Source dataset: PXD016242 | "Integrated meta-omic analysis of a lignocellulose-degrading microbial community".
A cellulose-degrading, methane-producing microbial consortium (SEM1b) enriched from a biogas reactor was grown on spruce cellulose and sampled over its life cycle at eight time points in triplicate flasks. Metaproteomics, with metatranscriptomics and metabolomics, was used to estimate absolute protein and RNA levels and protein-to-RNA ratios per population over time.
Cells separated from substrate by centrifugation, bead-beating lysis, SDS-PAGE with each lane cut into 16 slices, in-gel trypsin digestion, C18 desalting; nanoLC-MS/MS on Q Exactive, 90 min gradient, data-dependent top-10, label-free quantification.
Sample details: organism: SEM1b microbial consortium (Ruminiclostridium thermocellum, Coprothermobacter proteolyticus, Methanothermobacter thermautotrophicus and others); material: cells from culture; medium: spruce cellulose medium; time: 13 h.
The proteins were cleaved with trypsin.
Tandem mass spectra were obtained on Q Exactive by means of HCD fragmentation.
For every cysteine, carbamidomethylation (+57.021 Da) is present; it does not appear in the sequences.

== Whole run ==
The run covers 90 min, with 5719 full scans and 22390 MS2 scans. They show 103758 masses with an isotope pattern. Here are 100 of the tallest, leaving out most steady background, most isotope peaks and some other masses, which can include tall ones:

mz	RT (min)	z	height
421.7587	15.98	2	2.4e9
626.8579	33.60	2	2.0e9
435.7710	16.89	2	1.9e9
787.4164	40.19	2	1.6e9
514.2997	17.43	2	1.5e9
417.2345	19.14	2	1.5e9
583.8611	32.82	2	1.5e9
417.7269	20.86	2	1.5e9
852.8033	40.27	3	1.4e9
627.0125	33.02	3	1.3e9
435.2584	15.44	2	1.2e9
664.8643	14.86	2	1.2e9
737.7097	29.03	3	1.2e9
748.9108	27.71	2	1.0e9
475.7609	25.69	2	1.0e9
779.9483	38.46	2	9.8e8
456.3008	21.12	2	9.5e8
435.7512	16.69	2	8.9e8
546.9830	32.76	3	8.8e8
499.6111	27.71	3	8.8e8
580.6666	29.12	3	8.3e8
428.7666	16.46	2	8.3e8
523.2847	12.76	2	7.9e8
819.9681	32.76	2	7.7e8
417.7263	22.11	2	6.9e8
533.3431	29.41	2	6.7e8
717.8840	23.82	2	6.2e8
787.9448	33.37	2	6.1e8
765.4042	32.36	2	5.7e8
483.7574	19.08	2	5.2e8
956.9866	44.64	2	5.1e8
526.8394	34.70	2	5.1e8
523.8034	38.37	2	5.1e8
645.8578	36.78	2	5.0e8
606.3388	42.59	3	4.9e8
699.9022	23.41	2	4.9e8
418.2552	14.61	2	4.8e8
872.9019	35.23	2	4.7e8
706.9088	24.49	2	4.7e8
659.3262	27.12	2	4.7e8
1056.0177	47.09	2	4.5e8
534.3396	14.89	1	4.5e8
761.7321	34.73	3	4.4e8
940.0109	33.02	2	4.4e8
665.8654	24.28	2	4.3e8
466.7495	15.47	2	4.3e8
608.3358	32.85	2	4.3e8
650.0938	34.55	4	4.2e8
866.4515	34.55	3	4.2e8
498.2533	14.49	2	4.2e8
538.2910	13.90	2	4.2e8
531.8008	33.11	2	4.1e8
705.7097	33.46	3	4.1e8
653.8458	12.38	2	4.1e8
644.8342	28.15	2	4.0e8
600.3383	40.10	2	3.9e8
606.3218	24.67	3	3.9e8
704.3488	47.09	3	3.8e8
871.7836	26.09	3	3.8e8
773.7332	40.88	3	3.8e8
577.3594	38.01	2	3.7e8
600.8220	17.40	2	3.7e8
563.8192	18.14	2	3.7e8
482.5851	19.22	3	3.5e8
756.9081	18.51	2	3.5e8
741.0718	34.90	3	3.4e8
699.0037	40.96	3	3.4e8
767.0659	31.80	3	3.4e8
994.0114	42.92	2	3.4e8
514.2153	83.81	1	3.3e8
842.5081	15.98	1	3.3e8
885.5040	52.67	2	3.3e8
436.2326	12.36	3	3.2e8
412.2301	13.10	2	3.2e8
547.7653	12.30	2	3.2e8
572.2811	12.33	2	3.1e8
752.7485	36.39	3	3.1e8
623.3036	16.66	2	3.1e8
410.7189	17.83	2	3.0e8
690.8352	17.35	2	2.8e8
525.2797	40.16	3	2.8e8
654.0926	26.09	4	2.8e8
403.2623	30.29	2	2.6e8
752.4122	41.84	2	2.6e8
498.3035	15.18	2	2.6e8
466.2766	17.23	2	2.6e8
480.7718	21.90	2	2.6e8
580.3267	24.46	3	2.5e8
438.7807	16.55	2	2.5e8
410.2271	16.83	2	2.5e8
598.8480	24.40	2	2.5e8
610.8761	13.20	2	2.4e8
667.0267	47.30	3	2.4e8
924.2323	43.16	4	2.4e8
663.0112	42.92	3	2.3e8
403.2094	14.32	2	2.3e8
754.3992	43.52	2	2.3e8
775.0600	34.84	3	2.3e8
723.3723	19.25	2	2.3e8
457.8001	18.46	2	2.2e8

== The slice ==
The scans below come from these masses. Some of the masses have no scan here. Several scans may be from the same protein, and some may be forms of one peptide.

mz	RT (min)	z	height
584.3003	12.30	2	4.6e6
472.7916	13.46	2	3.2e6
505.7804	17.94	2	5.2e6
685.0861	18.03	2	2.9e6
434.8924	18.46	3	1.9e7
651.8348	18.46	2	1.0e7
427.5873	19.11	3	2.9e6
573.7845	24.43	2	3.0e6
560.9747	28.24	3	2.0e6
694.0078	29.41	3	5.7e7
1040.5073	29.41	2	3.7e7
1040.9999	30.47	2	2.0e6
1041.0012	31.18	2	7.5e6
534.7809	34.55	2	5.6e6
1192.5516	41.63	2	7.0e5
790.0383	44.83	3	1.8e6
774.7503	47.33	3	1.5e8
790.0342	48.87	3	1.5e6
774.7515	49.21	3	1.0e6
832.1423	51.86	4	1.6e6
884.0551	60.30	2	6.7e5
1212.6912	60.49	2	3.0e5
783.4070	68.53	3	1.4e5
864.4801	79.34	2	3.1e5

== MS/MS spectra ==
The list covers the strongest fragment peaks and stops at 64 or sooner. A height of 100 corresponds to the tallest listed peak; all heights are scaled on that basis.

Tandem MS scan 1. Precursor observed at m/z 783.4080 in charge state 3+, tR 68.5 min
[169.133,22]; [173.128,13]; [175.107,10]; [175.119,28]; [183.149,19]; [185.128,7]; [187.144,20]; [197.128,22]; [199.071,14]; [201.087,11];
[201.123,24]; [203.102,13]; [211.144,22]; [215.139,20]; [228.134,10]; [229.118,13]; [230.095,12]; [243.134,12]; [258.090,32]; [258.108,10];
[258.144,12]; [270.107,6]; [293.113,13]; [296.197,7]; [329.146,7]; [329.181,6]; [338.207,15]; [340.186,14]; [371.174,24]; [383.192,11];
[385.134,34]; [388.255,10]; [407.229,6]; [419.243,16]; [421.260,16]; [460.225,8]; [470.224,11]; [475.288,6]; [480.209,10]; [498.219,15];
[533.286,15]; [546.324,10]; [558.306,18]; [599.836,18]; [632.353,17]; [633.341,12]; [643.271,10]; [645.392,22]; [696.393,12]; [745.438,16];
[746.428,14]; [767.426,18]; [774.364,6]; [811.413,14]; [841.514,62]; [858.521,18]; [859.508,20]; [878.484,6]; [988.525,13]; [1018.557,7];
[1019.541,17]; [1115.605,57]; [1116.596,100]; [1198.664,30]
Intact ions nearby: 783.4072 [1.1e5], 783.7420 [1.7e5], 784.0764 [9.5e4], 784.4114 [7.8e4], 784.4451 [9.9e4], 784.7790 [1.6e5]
Suggested sequence: QEGISYIAGAELPCLIVNIMR isolated at M+1 (prob. 0.55); Q(+0.98)EGISYIAGAELPCLIVNIMR (prob. 0.30)
Peak labels, taking the likeliest candidate:
175.119,y1
419.243,y3
533.286,y4
632.353,y5
745.438,y6
858.521,y7
1018.557,y8
1115.605,y9
558.306,y9^2+
258.108,b2
498.219,b5-NH3
774.364,b7-NH3
258.144,GIS internal
329.146,AGAE internal
340.186,ELP internal
371.174,LPC internal

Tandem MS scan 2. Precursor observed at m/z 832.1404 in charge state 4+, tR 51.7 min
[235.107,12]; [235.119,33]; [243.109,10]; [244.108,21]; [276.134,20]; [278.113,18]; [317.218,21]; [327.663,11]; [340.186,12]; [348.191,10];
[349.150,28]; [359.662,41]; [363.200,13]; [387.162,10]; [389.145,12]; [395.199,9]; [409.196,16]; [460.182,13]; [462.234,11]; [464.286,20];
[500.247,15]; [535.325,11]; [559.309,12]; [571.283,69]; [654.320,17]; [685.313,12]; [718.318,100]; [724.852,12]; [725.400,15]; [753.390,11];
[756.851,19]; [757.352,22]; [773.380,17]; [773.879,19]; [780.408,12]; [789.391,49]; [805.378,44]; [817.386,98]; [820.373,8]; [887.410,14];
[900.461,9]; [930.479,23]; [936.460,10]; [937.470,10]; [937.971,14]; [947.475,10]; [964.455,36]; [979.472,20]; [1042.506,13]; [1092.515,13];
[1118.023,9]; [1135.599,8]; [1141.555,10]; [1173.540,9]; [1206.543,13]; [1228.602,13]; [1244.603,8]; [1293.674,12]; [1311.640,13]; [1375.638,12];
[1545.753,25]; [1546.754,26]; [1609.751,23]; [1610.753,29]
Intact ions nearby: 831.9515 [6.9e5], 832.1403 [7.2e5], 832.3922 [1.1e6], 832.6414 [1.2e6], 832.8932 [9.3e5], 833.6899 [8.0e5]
Suggested sequence: DRDIAM(+15.99)VFQNYALYPHM(+15.99)SVFDNMAFGLK (prob. 0.99)
Peak labels:
317.218,y3
464.286,y4
535.325,y5
780.408,y7
1042.506,y9
1228.602,y11
1375.638,y12
756.851,y13^2+
1609.751,y14
805.378,y14^2+
387.162,b3
500.247,b4
571.283,b5
718.318,b6
359.662,b6^2+
817.386,b7
409.196,b7^2+
964.455,b8
1092.515,b9
685.313,b11^2+
1311.640,y12-CH4SO
724.852,y13-CH4SO^2+
1545.753,y14-CH4SO
773.380,y14-CH4SO^2+
654.320,b6-CH4SO
753.390,b7-CH4SO
900.461,b8-CH4SO
789.391,a7
936.460,a8
235.107,YA internal
235.119,PH internal
243.109,QN internal
276.134,FQ internal
278.113,NY internal
348.191,YAL internal
349.150,NYA internal
462.234,NYAL internal
757.352,y13^2+ isotope
773.879,y14-CH4SO^2+ isotope
937.470,a8 isotope
1546.754,y14-CH4SO isotope
1610.753,y14 isotope

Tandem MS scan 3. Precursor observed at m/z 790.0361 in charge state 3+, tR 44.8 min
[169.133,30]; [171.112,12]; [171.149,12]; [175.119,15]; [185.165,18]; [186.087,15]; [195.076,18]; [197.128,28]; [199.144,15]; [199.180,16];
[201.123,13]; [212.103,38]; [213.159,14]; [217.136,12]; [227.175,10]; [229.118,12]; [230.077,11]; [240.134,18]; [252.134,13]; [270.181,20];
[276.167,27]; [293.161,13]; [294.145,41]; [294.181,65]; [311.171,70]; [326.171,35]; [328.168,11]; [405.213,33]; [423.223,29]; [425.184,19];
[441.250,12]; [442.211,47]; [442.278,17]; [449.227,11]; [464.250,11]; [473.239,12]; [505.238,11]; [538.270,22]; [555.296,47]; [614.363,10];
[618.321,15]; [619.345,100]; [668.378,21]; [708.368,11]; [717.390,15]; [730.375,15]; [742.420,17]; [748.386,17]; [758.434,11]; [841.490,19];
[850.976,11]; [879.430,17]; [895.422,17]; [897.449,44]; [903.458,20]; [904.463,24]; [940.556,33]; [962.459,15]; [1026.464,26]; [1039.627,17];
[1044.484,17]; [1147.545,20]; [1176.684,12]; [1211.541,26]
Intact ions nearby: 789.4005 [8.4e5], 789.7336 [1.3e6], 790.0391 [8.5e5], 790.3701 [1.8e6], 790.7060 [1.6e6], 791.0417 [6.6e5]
Suggested sequence: NPVMILGDGM(+15.99)IGQMM(+15.99)EPVEFK (prob. 0.50); NPVMILGDGM(+15.99)IGQM(+15.99)MEPVEFK (prob. 0.35)
Same sequence; the site is what is uncertain.
Peak labels, taking the likeliest candidate:
294.181,y2
423.223,y3
619.345,y5
748.386,y6
895.422,y7
1026.464,y8
1211.541,y10
212.103,b2
311.171,b3
442.211,b4
555.296,b5
668.378,b6
897.449,b9
1044.484,b10
405.213,y3-H2O
730.375,y6-H2O
962.459,y8-CH4SO
1147.545,y10-CH4SO
195.076,b2-NH3
293.161,b3-H2O
294.145,b3-NH3
425.184,b4-NH3
538.270,b5-NH3
708.368,b7-NH3
879.430,b9-H2O
169.133,PV-CO internal
171.112,LG internal
186.087,GQ internal
197.128,PV internal
199.180,IL-CO internal
201.123,VE-CO internal
227.175,IL internal
229.118,VE internal
230.077,GDG internal
326.171,EPV internal
328.168,PVM internal
441.250,PVMI internal
473.239,PVEF internal

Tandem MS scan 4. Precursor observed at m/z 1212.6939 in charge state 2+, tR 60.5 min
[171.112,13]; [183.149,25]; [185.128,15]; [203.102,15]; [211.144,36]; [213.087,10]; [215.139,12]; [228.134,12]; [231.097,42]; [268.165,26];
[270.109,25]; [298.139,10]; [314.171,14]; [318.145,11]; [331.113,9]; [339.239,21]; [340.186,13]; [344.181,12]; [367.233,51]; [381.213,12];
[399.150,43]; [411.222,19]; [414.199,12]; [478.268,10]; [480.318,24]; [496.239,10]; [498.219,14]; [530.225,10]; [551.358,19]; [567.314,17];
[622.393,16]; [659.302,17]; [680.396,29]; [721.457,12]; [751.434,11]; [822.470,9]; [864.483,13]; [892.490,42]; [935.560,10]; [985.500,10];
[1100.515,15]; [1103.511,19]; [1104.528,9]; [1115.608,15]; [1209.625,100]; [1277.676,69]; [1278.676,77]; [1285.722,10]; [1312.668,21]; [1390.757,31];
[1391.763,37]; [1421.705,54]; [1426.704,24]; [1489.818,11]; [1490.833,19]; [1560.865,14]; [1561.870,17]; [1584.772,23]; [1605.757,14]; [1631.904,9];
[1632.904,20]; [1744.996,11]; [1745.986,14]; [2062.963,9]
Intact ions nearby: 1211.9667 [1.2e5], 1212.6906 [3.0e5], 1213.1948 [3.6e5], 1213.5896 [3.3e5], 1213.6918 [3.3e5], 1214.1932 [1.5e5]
Suggested sequence: IAEPLGVIAAVIPTTNPTSTAIFK (prob. 0.90)
Peak labels:
864.483,y8
1277.676,y12
1390.757,y13
1489.818,y14
1560.865,y15
1631.904,y16
1744.996,y17
185.128,b2
314.171,b3
411.222,b4
680.396,b7
935.560,b10
1278.676,y12 isotope
1391.763,y13 isotope
1490.833,y14 isotope
1561.870,y15 isotope
1745.986,y17 isotope

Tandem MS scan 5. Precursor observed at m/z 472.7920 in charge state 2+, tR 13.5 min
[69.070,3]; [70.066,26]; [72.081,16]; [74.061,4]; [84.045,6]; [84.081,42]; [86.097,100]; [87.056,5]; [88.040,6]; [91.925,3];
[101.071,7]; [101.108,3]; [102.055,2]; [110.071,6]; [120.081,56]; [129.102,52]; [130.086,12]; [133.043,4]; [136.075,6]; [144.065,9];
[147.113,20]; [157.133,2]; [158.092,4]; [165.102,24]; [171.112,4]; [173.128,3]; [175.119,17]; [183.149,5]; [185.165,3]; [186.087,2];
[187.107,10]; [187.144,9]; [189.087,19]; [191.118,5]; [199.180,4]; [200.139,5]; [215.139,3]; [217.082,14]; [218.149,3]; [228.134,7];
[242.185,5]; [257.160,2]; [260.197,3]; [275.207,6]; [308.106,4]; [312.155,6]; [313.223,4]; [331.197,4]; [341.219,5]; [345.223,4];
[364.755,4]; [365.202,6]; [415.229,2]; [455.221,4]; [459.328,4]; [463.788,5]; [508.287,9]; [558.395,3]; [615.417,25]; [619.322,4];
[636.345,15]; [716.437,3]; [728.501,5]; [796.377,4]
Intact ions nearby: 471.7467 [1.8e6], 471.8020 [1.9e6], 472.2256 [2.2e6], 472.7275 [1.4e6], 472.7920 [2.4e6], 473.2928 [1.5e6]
Suggested sequence: DTIGVALKK (prob. 0.99)
Peak labels:
147.113,y1
275.207,y2
459.328,y4
558.395,y5
615.417,y6
728.501,y7
364.755,y7^2+
217.082,b2
129.102,y1-H2O
130.086,y1-NH3
312.155,b3-H2O
88.040,a1
189.087,a2
463.788,p-H2O^2+
228.134,GVA internal
313.223,ALK internal
341.219,IGVA internal
72.081,immonium V
74.061,immonium T
84.081,immonium K-NH3
86.097,immonium L/I
101.108,immonium K
Another precursor seems to contribute: FCQYAVR, charge 2, m/z 472.23; its peaks: y1 175.119, b2 308.106, y3 345.223, y4 508.287, y5 636.345, y6 796.377

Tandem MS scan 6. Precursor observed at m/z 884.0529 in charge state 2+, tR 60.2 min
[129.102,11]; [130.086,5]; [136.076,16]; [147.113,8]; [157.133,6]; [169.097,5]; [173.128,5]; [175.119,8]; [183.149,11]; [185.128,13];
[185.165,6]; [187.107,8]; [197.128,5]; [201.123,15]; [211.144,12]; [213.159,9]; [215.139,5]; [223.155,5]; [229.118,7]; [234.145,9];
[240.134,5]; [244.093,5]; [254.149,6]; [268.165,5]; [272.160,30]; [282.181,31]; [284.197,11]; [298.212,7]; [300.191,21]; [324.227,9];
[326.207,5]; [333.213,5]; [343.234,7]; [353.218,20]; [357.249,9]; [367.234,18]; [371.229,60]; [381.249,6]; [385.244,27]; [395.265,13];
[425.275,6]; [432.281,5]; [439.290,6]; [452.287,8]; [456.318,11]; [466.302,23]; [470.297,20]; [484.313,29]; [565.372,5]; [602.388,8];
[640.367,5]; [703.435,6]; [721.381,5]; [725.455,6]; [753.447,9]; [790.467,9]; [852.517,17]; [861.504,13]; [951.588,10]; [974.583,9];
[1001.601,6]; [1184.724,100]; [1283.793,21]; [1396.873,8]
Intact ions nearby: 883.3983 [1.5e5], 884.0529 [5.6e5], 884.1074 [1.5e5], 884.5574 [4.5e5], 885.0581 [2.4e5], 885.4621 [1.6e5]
Suggested sequence: VSLAIVPLLASTGLVVSK (prob. 0.99)
Peak labels:
147.113,y1
234.145,y2
333.213,y3
432.281,y4
602.388,y6
703.435,y7
790.467,y8
861.504,y9
974.583,y10
1184.724,y12
1283.793,y13
1396.873,y14
187.107,b2
300.191,b3
371.229,b4
484.313,b5
129.102,y1-H2O
130.086,y1-NH3
725.455,y15-H2O^2+
169.097,b2-H2O
282.181,b3-H2O
353.218,b4-H2O
466.302,b5-H2O
565.372,b6-H2O
343.234,a4
456.318,a5
157.133,LA-CO internal
173.128,SL-CO internal
183.149,PL-CO internal
185.128,LA internal
185.165,IV-CO internal
197.128,VP internal
201.123,SL internal
211.144,PL internal
213.159,IV internal
254.149,SLA-H2O internal
272.160,SLA internal
284.197,AIV internal
298.212,LAI internal
324.227,PLL internal
381.249,AIVP internal
385.244,SLAI internal
395.265,PLLA internal

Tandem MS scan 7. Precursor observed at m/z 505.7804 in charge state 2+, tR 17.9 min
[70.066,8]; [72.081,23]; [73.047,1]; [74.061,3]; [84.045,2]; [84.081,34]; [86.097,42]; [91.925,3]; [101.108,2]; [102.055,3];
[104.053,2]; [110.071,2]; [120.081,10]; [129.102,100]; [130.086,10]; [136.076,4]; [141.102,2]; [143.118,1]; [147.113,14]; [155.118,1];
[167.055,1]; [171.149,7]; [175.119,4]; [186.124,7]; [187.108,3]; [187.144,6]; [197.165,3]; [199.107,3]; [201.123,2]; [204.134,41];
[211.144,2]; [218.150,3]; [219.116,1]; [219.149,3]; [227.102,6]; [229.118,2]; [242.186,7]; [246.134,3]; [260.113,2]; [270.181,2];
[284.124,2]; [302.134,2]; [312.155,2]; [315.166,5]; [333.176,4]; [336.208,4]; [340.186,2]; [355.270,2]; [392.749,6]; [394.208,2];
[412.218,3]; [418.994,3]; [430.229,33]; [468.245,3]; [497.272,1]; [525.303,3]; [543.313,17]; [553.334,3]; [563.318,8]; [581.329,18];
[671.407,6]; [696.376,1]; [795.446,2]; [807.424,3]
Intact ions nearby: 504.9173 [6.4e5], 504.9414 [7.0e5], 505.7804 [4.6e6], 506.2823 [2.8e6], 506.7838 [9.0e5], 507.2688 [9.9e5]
Suggested sequence: (-17.03)-QDIKLPEGK (prob. 0.99)
Peak labels:
147.113,y1
204.134,y2
333.176,y3
430.229,y4
543.313,y5
671.407,y6
336.208,y6^2+
392.749,y7^2+
468.245,b4
581.329,b5
807.424,b7
129.102,y1-H2O
130.086,y1-NH3
186.124,y2-H2O
187.108,y2-NH3
315.166,y3-H2O
412.218,y4-H2O
525.303,y5-H2O
563.318,b5-H2O
84.045,a1
312.155,a3
553.334,a5
199.107,PE-CO internal
201.123,DI-CO internal
211.144,LP internal
227.102,PE internal
229.118,DI internal
242.186,IK internal
284.124,PEG internal
340.186,LPE internal
355.270,IKL internal
70.066,immonium P
84.081,immonium K-NH3
86.097,immonium L/I
101.108,immonium K
102.055,immonium E

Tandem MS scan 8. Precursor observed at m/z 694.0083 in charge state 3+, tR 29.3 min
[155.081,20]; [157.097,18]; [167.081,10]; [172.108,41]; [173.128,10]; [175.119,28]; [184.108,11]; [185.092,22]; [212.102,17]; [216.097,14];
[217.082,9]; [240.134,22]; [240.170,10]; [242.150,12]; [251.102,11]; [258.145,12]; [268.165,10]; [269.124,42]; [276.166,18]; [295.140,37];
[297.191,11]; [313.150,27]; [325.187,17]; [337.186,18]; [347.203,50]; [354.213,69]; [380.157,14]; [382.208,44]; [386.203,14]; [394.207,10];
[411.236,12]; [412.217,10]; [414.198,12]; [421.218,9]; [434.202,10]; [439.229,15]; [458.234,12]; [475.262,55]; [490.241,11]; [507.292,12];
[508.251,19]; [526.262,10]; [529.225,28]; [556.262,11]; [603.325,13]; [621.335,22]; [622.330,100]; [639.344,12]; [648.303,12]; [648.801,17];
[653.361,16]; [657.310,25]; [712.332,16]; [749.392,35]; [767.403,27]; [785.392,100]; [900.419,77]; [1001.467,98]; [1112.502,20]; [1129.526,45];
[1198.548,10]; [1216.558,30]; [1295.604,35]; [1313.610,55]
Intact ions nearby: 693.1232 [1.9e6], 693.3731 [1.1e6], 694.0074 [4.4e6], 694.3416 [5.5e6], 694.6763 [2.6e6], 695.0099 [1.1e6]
Suggested sequence: GGPGLGSIQPSQTDYFQATR (prob. 0.99)
Peak labels:
175.119,y1
276.166,y2
347.203,y3
475.262,y4
622.330,y5
785.392,y6
900.419,y7
1001.467,y8
1129.526,y9
1216.558,y10
1313.610,y11
657.310,y11^2+
212.102,b3
269.124,b4
382.208,b5
439.229,b6
526.262,b7
639.344,b8
767.403,b9
458.234,y4-NH3
1112.502,y9-NH3
556.262,y9-H2O^2+
1198.548,y10-H2O
648.303,y11-H2O^2+
648.801,y11-NH3^2+
712.332,y12-H2O^2+
421.218,b6-H2O
508.251,b7-H2O
621.335,b8-H2O
749.392,b9-H2O
184.108,a3
354.213,a5
411.236,a6
155.081,GP internal
157.097,PS-CO internal
167.081,PS-H2O internal
185.092,PS internal
216.097,SQ internal
217.082,TD internal
240.134,LGS-H2O internal
242.150,IQ internal
258.145,LGS internal
268.165,PGL internal
295.140,QPS-H2O internal
313.150,QPS internal
325.187,GPGL internal
386.203,GSIQ internal
412.217,PGLGS internal
414.198,PSQT internal
529.225,PSQTD internal

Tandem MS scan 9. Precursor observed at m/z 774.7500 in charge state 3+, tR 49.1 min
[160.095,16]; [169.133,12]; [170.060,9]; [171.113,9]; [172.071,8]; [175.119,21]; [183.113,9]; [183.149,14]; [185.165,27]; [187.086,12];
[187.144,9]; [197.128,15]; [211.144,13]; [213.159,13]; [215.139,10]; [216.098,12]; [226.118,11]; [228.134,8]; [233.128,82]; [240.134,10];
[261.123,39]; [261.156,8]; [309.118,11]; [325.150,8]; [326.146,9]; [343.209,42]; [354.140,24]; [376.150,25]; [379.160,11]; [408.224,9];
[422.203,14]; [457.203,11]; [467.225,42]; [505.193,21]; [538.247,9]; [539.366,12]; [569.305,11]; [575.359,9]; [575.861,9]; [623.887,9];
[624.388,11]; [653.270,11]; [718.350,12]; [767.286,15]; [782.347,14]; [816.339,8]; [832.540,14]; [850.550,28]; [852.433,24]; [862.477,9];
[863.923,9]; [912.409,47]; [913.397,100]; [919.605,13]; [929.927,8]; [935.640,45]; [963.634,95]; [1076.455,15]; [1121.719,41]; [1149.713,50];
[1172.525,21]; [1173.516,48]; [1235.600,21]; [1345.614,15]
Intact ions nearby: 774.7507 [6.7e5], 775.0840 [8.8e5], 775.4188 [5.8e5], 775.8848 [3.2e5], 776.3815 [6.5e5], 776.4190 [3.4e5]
Suggested sequence: VGLIRPITLWPYPYDEFDK (prob. 0.90)
Peak labels:
538.247,y4
816.339,y6
913.397,y7
457.203,y7^2+
1076.455,y8
1173.516,y9
539.366,b5
850.550,b8
963.634,b9
1149.713,b10
575.359,b10^2+
623.887,b11^2+
832.540,b8-H2O
935.640,a9
1121.719,a10
376.150,PYD internal
505.193,PYDE internal
767.286,PYDEFD internal
575.861,b10^2+ isotope
624.388,b11^2+ isotope

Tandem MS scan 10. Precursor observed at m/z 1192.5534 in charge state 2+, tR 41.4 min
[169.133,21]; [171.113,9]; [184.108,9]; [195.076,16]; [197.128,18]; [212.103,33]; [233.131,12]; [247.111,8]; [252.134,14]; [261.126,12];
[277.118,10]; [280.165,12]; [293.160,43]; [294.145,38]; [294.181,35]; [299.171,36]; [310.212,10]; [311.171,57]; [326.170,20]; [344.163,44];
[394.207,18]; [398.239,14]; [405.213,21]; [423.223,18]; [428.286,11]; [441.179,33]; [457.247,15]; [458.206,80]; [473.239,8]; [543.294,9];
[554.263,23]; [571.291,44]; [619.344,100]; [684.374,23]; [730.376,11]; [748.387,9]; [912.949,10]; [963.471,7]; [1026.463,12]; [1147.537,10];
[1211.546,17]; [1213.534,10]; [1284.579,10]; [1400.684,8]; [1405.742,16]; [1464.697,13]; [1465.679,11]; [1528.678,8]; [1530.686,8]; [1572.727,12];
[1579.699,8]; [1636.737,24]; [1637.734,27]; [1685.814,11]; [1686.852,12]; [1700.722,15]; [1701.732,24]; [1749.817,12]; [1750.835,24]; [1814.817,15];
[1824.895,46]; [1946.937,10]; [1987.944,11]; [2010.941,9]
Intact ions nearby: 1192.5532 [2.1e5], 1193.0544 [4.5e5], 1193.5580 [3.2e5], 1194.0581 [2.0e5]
Suggested sequence: NPVM(+15.99)ILGDGMIGQM(+31.99)MEPVEFK (prob. 0.30); NPVM(+15.99)ILGDGMIGQMM(+31.99)EPVEFK (prob. 0.30); NPVM(+15.99)ILGDGM(+31.99)IGQMMEPVEFK (prob. 0.25)
Same sequence; the site is what is uncertain.
Peak labels, taking the likeliest candidate:
294.181,y2
423.223,y3
619.344,y5
748.387,y6
1528.678,y13
1700.722,y15
212.103,b2
311.171,b3
458.206,b4
571.291,b5
684.374,b6
405.213,y3-H2O
730.376,y6-H2O
195.076,b2-NH3
293.160,b3-H2O
294.145,b3-NH3
394.207,b4-CH4SO
441.179,b4-NH3
554.263,b5-NH3
1572.727,b15-CH4SO
184.108,a2
543.294,a5
169.133,PV-CO internal
171.113,LG internal
197.128,PV internal
233.131,M(+15.99)I-CO internal
247.111,VM(+15.99) internal
261.126,M(+15.99)I internal
277.118,EF internal
299.171,IGQ internal
326.170,EPV internal
344.163,PVM(+15.99) internal
457.247,PVM(+15.99)I internal
473.239,PVEF internal
1701.732,y15 isotope

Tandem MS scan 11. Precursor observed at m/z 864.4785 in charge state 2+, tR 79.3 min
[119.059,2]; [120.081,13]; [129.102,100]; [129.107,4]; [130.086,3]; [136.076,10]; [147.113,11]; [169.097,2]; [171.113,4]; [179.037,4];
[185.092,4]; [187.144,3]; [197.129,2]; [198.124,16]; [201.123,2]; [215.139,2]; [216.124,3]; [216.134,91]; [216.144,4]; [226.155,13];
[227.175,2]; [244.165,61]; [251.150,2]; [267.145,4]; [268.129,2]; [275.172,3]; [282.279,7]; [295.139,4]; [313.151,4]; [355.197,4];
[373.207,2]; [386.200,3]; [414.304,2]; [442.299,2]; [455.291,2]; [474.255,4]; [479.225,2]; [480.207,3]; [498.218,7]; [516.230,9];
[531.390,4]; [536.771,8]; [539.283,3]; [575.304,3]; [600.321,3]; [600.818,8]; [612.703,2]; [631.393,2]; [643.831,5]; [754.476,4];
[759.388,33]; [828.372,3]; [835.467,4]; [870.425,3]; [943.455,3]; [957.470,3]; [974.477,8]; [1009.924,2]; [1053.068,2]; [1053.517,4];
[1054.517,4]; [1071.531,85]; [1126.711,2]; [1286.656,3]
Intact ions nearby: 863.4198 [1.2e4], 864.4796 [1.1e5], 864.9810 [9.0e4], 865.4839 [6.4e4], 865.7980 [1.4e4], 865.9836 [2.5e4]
Suggested sequence: unassigned

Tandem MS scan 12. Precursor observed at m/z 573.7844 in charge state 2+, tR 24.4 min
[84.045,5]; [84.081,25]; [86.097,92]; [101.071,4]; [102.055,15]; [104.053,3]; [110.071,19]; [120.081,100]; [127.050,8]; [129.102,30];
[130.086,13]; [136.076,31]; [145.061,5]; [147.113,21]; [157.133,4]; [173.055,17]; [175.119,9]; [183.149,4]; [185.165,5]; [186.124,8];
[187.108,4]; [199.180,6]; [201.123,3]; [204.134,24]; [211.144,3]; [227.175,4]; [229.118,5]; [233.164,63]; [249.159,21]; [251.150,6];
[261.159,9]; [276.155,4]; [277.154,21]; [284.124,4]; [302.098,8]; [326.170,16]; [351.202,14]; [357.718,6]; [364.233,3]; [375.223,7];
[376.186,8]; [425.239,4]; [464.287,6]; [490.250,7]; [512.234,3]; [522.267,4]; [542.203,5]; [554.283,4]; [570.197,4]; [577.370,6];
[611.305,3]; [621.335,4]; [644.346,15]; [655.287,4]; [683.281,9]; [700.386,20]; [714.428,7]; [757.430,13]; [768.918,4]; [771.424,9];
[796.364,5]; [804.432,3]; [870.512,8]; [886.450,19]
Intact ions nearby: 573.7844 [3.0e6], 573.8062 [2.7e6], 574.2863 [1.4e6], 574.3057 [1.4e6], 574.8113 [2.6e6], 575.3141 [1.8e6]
Suggested sequence: GDEMHLLFGK (prob. 0.99)
Peak labels:
147.113,y1
204.134,y2
351.202,y3
464.287,y4
577.370,y5
714.428,y6
357.718,y6^2+
173.055,b2
302.098,b3
570.197,b5
683.281,b6
796.364,b7
129.102,y1-H2O
130.086,y1-NH3
186.124,y2-H2O
187.108,y2-NH3
145.061,a2
542.203,a5
655.287,a6
199.180,LL-CO internal
227.175,LL internal
233.164,LF-CO internal
251.150,HL internal
261.159,LF internal
364.233,HLL internal
84.045,immonium E-H2O
84.081,immonium K-NH3
86.097,immonium L/I
102.055,immonium E
104.053,immonium M
110.071,immonium H
120.081,immonium F

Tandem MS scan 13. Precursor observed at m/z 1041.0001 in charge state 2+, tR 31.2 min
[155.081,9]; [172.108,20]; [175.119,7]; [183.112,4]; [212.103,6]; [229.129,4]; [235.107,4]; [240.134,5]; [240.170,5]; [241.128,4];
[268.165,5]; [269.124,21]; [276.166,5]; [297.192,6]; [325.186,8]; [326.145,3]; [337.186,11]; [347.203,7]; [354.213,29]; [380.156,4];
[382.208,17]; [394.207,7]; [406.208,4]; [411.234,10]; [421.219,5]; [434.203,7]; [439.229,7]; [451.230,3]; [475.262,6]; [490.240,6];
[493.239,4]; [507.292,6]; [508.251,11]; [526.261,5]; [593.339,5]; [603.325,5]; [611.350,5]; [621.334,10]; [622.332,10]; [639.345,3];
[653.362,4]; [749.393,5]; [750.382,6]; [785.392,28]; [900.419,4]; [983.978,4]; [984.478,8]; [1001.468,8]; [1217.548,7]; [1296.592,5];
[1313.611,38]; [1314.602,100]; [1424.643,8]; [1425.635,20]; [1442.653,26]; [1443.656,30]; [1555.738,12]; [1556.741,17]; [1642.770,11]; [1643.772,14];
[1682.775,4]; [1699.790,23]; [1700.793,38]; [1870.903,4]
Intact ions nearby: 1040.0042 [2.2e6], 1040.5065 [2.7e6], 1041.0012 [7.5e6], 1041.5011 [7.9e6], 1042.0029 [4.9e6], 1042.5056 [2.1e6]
Relative to scan 8, this peptide measures about 0.98 Da heavier. The peaks in common include scan 8's y1, y2, y3, y4, y5, y6, y7 and y8. Moved by the same mass: scan 8's y10 to 1217.548, y11 to 1314.602.
Suggested sequence: GGPGLGSIQPSQ(+0.98)TDYFQATR (prob. 0.95)
Peak labels:
175.119,y1
276.166,y2
347.203,y3
475.262,y4
622.332,y5
785.392,y6
900.419,y7
1001.468,y8
1217.548,y10
1314.602,y11
1442.653,y12
1555.738,y13
1642.770,y14
1699.790,y15
983.978,y18^2+
212.103,b3
269.124,b4
382.208,b5
439.229,b6
526.261,b7
639.345,b8
1424.643,y12-H2O
1425.635,y12-NH3
1682.775,y15-NH3
421.219,b6-H2O
508.251,b7-H2O
621.334,b8-H2O
749.393,b9-H2O
750.382,b9-NH3
241.128,a4
354.213,a5
411.234,a6
611.350,a8
155.081,GP internal
268.165,PGL internal
325.186,GPGL internal
984.478,y18^2+ isotope
1443.656,y12 isotope
1556.741,y13 isotope
1643.772,y14 isotope
1700.793,y15 isotope

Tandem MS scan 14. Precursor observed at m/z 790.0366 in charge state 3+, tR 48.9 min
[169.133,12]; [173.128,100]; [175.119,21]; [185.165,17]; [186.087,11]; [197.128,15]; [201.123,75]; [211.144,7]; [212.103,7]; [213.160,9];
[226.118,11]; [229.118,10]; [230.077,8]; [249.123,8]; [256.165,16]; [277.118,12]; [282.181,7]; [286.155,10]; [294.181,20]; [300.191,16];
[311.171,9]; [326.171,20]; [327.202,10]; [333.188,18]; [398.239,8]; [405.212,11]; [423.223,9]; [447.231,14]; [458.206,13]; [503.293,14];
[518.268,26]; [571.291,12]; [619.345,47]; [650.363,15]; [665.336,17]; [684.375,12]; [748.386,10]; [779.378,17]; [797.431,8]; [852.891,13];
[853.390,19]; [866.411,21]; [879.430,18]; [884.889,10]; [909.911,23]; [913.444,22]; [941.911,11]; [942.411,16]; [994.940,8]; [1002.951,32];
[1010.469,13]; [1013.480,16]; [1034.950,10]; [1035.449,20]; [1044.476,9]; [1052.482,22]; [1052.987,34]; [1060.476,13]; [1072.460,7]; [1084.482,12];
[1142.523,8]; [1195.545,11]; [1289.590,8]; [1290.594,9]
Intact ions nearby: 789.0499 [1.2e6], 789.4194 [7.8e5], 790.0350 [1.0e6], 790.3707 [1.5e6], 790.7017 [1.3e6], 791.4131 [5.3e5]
Suggested sequence: NPVM(+15.99)ILGDGM(+15.99)IGQMMEPVEFK (prob. 0.90)
Peak labels:
294.181,y2
423.223,y3
619.345,y5
748.386,y6
879.430,y7
1010.469,y8
1195.545,y10
212.103,b2
311.171,b3
458.206,b4
571.291,b5
684.375,b6
913.444,b9
1060.476,b10
405.212,y3-H2O
230.077,GDG internal
326.171,EPV internal

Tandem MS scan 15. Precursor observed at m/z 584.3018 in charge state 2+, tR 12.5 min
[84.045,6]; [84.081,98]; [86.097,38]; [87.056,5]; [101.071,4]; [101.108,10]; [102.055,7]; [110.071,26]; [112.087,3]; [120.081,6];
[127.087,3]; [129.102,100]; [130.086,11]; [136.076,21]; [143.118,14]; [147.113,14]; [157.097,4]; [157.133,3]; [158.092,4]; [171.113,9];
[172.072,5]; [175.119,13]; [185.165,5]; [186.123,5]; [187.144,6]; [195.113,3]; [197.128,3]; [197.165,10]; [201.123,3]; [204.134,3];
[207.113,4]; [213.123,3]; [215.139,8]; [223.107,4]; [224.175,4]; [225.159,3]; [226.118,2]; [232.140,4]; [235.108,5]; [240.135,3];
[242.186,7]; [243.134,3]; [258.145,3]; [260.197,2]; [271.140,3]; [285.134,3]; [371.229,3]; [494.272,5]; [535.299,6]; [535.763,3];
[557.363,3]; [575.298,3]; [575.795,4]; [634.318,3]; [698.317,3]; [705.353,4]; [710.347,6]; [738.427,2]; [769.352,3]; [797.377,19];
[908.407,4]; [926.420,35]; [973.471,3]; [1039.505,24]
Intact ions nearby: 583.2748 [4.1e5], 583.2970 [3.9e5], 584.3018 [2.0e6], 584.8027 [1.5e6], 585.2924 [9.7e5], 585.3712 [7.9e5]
Suggested sequence: KLESSEYVGR (prob. 0.99)
Peak labels:
175.119,y1
232.140,y2
494.272,y4
710.347,y6
797.377,y7
926.420,y8
1039.505,y9
242.186,b2
371.229,b3
158.092,y1-NH3
908.407,y8-H2O
224.175,b2-H2O
225.159,b2-NH3
101.108,a1
575.298,p-H2O^2+
575.795,p-NH3^2+
84.045,immonium E-H2O
84.081,immonium K-NH3
86.097,immonium L/I
102.055,immonium E
112.087,immonium R-NH3
136.076,immonium Y

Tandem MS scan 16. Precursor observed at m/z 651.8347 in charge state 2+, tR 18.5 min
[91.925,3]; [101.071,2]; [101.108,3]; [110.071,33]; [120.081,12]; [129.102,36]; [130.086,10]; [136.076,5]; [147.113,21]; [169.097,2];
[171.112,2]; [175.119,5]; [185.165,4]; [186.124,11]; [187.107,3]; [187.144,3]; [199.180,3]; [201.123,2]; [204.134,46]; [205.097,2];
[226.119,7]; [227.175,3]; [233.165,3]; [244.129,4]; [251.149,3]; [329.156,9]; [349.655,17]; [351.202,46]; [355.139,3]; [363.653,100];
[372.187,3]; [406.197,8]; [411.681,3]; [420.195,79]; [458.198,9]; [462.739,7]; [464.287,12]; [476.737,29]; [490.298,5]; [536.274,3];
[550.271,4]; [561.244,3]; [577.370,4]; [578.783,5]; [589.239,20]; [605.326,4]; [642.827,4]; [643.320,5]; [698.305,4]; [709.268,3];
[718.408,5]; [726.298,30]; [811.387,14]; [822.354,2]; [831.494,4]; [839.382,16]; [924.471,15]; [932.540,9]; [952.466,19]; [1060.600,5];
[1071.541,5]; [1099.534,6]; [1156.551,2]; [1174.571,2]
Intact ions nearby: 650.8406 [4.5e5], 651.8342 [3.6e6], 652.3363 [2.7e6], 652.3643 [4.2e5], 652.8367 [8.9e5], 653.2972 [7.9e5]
Relative to scan 12, the neutral mass is about 156.10 Da heavier. Recurring here: that scan's y1, y2, y3, y4 and y5. Shifted by that mass: that scan's b2 to 329.156 (b3 here), b3 to 458.198 (b4 here), b5 to 726.298 (b6 here), b6 to 839.382 (b7 here), b7 to 952.466 (b8 here).
Suggested sequence: RGDEMHLLFGK (prob. 0.99)
Peak labels:
147.113,y1
204.134,y2
351.202,y3
464.287,y4
577.370,y5
329.156,b3
458.198,b4
589.239,b5
726.298,b6
363.653,b6^2+
839.382,b7
420.195,b7^2+
952.466,b8
476.737,b8^2+
1099.534,b9
550.271,b9^2+
1156.551,b10
578.783,b10^2+
129.102,y1-H2O
130.086,y1-NH3
186.124,y2-H2O
187.107,y2-NH3
709.268,b6-NH3
355.139,b6-NH3^2+
822.354,b7-NH3
411.681,b7-NH3^2+
561.244,a5
698.305,a6
811.387,a7
924.471,a8
1071.541,a9
642.827,p-H2O^2+
643.320,p-NH3^2+
199.180,LL-CO internal
205.097,FG internal
227.175,LL internal
251.149,HL internal
101.108,immonium K
110.071,immonium H
120.081,immonium F

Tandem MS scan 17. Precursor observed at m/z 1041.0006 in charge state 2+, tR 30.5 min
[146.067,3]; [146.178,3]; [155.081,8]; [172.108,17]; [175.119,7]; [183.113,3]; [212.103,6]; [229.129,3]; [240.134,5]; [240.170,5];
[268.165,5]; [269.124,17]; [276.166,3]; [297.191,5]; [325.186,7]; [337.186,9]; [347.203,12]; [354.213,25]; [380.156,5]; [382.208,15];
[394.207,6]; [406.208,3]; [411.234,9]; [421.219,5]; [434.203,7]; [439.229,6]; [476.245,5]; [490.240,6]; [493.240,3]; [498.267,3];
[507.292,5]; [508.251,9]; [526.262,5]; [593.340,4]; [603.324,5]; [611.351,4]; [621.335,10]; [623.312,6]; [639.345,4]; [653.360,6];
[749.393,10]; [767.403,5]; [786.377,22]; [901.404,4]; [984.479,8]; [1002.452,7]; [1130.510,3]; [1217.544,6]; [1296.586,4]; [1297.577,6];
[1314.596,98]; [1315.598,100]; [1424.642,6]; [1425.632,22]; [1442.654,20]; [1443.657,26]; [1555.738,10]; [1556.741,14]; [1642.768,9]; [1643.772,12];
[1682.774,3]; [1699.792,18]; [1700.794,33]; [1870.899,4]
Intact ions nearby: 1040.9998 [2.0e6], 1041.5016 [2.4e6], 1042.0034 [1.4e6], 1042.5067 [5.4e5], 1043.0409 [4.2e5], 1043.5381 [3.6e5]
The same precursor as scan 13. A modification may sit on another residue here, which would move the fragments between the two sites. Shared peaks include scan 13's y2, y3, y10, y11, y12, y13, y14 and y15.
Suggested sequence: GGPGLGSIQPSQTDYFQ(+0.98)ATR (prob. 0.99)
Peak labels:
175.119,y1
276.166,y2
347.203,y3
476.245,y4
623.312,y5
786.377,y6
901.404,y7
1002.452,y8
1130.510,y9
1217.544,y10
1314.596,y11
1442.654,y12
1555.738,y13
1642.768,y14
1699.792,y15
212.103,b3
269.124,b4
382.208,b5
439.229,b6
526.262,b7
639.345,b8
767.403,b9
1296.586,y11-H2O
1297.577,y11-NH3
1424.642,y12-H2O
1425.632,y12-NH3
1682.774,y15-NH3
421.219,b6-H2O
508.251,b7-H2O
621.335,b8-H2O
749.393,b9-H2O
354.213,a5
411.234,a6
498.267,a7
611.351,a8
155.081,GP internal
268.165,PGL internal
325.186,GPGL internal
1315.598,y11 isotope
1443.657,y12 isotope
1556.741,y13 isotope
1643.772,y14 isotope
1700.794,y15 isotope

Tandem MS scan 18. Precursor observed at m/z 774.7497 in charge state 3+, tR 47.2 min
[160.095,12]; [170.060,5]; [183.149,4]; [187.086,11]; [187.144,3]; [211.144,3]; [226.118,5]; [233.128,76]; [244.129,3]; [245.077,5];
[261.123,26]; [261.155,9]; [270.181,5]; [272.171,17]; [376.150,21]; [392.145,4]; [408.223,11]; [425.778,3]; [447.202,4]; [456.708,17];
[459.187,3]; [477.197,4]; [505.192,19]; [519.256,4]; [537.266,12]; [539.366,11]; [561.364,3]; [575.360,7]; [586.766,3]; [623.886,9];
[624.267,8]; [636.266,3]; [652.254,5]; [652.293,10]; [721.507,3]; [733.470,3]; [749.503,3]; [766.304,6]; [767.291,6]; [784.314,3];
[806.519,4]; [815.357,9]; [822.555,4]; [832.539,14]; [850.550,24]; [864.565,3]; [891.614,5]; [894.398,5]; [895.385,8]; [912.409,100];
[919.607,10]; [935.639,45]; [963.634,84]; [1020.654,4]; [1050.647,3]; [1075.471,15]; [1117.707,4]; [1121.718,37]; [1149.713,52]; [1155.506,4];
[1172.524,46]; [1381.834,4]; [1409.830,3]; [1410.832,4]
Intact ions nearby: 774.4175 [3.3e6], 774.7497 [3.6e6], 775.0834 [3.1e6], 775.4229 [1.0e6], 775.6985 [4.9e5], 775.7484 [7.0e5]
Same precursor as scan 9, but 2 min earlier. Shared peaks include that scan's b5, b8, b9, b10, b10^2+ and b11^2+.
Suggested sequence: VGLIRPITLWPYPYDEFDK (prob. 0.90)
Peak labels:
270.181,b3
539.366,b5
749.503,b7
850.550,b8
425.778,b8^2+
963.634,b9
1149.713,b10
575.360,b10^2+
623.886,b11^2+
1409.830,b12
244.129,y2-H2O
895.385,y7-H2O
1155.506,y9-H2O
832.539,b8-H2O
721.507,a7
822.555,a8
935.639,a9
1121.718,a10
1381.834,a12
376.150,PYD internal
392.145,DEF internal
447.202,WPY internal
505.192,PYDE internal
636.266,PYPYD internal
767.291,PYDEFD internal
1410.832,b12 isotope

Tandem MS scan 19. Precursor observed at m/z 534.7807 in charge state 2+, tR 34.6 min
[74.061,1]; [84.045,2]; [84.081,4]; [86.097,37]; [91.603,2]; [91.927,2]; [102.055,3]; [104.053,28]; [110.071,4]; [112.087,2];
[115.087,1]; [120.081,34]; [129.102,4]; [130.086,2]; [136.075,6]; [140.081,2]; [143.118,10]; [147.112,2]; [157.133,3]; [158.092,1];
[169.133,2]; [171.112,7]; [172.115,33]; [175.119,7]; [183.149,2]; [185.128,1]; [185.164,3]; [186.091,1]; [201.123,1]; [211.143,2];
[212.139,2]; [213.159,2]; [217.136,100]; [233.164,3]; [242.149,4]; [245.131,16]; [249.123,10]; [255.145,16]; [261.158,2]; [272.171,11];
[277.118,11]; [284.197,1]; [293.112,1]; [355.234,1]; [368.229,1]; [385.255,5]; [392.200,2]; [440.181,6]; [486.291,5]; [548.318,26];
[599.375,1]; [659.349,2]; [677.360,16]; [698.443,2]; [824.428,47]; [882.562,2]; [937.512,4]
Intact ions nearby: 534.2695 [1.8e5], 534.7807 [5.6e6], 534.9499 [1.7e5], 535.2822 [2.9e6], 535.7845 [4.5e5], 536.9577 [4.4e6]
Suggested sequence: MIFEYLPR (prob. 0.99)
Peak labels:
175.119,y1
272.171,y2
385.255,y3
548.318,y4
677.360,y5
824.428,y6
937.512,y7
245.131,b2
392.200,b3
158.092,y1-NH3
255.145,y2-NH3
368.229,y3-NH3
659.349,y5-H2O
217.136,a2
183.149,LP-CO internal
211.143,LP internal
233.164,IF-CO internal
249.123,FE-CO internal
261.158,IF internal
277.118,FE internal
293.112,EY internal
440.181,FEY internal
84.045,immonium E-H2O
86.097,immonium L/I
102.055,immonium E
104.053,immonium M
112.087,immonium R-NH3
120.081,immonium F
136.075,immonium Y

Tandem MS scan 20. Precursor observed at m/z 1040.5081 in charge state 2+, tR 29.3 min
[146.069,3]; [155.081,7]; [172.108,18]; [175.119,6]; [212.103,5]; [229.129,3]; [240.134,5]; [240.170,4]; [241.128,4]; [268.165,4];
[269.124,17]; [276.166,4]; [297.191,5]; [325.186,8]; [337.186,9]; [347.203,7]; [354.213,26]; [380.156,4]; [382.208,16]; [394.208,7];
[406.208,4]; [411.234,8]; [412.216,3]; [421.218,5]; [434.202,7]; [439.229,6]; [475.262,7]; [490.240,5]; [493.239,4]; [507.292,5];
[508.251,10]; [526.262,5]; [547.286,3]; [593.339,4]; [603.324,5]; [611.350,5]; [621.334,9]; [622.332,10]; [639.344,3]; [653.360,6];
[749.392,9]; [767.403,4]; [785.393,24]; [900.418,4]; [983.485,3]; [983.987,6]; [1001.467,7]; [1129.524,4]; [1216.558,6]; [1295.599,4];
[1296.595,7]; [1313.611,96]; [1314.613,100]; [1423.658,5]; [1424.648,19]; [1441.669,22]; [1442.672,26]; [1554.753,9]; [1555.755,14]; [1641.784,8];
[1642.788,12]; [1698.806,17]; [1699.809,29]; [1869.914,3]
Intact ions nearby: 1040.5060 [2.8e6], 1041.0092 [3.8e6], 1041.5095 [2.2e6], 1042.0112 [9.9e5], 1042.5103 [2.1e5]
Same neutral mass as scan 8, at another charge and at about the same time. Shared peaks include that scan's y4, y5, y6, y7, y8, y9, y10 and y11.
Suggested sequence: GGPGLGSIQPSQTDYFQATR (prob. 0.99)
Peak labels:
175.119,y1
276.166,y2
347.203,y3
475.262,y4
622.332,y5
785.393,y6
900.418,y7
1001.467,y8
1129.524,y9
1216.558,y10
1313.611,y11
1441.669,y12
1554.753,y13
1641.784,y14
1698.806,y15
983.485,y18^2+
212.103,b3
269.124,b4
382.208,b5
439.229,b6
526.262,b7
639.344,b8
767.403,b9
1296.595,y11-NH3
1423.658,y12-H2O
1424.648,y12-NH3
421.218,b6-H2O
508.251,b7-H2O
621.334,b8-H2O
749.392,b9-H2O
241.128,a4
354.213,a5
411.234,a6
611.350,a8
155.081,GP internal
268.165,PGL internal
325.186,GPGL internal
412.216,PGLGS internal
983.987,y18^2+ isotope
1314.613,y11 isotope
1442.672,y12 isotope
1555.755,y13 isotope
1642.788,y14 isotope
1699.809,y15 isotope

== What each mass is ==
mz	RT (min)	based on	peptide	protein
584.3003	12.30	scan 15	KLESSEYVGR	ABC transporter related protein (A3DGK4)
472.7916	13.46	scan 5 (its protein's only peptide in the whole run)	DTIGVALKK	potD (rests on one peptide)
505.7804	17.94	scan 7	(-17.03)-QDIKLPEGK	ABC transporter related protein (A3DGK4)
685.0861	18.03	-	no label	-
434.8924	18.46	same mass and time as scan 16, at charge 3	RGDEMHLLFGK	ABC transporter related protein (A3DGK4)
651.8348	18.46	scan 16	RGDEMHLLFGK	ABC transporter related protein (A3DGK4)
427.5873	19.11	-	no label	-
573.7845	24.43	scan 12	GDEMHLLFGK	ABC transporter related protein (A3DGK4)
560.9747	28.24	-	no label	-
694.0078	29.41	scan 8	GGPGLGSIQPSQTDYFQATR	2-oxoglutarate ferredoxin oxidoreductase subunit alpha (A0A1H2VD18)
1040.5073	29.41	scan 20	GGPGLGSIQPSQTDYFQATR	2-oxoglutarate ferredoxin oxidoreductase subunit alpha (A0A1H2VD18)
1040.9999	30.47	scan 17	GGPGLGSIQPSQTDYFQ(+0.98)ATR	2-oxoglutarate ferredoxin oxidoreductase subunit alpha (A0A1H2VD18)
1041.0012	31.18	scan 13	GGPGLGSIQPSQ(+0.98)TDYFQATR	2-oxoglutarate ferredoxin oxidoreductase subunit alpha (A0A1H2VD18)
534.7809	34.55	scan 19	MIFEYLPR	Aldehyde-alcohol dehydrogenase (A3DCI2)
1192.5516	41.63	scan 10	NPVM(+15.99)ILGDGMIGQM(+31.99)MEPVEFK (site uncertain)	2-oxoglutarate ferredoxin oxidoreductase subunit alpha (A0A1H2VD18)
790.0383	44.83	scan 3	NPVMILGDGM(+15.99)IGQMM(+15.99)EPVEFK (site uncertain)	2-oxoglutarate ferredoxin oxidoreductase subunit alpha (A0A1H2VD18)
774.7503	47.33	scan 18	VGLIRPITLWPYPYDEFDK	2-oxoglutarate ferredoxin oxidoreductase subunit alpha (A0A1H2VD18)
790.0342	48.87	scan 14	NPVM(+15.99)ILGDGM(+15.99)IGQMMEPVEFK	2-oxoglutarate ferredoxin oxidoreductase subunit alpha (A0A1H2VD18)
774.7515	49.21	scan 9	VGLIRPITLWPYPYDEFDK	2-oxoglutarate ferredoxin oxidoreductase subunit alpha (A0A1H2VD18)
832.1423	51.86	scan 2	DRDIAM(+15.99)VFQNYALYPHM(+15.99)SVFDNMAFGLK	ABC transporter related protein (A3DGK4)
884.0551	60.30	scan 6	VSLAIVPLLASTGLVVSK	pdp
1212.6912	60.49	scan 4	IAEPLGVIAAVIPTTNPTSTAIFK	Aldehyde-alcohol dehydrogenase (A3DCI2)
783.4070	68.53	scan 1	QEGISYIAGAELPCLIVNIMR isolated at M+1 (modification uncertain)	2-oxoglutarate ferredoxin oxidoreductase subunit alpha (A0A1H2VD18)
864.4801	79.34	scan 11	no label	-

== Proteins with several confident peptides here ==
- Scans 1, 3, 8, 9, 10, 13, 14, 17, 18 and 20: 4 peptides of 2-oxoglutarate ferredoxin oxidoreductase subunit alpha (SAMN05660923_01080, A0A1H2VD18, Tepidimicrobium xylanilyticum). These scans cover residues 86-126, 162-182 and 275-293 of its 353 residues.
- Scans 2, 7, 12, 15 and 16: 5 peptides of ABC transporter related protein (Cthe_1862, A3DGK4, Acetivibrio thermocellus). These scans cover residues 75-102, 250-269 and 272-281 of its 370 residues.
- Scans 4 and 19: 2 peptides of Aldehyde-alcohol dehydrogenase (Cthe_0423, A3DCI2, Acetivibrio thermocellus). These scans cover residues 108-131 and 688-695 of its 873 residues.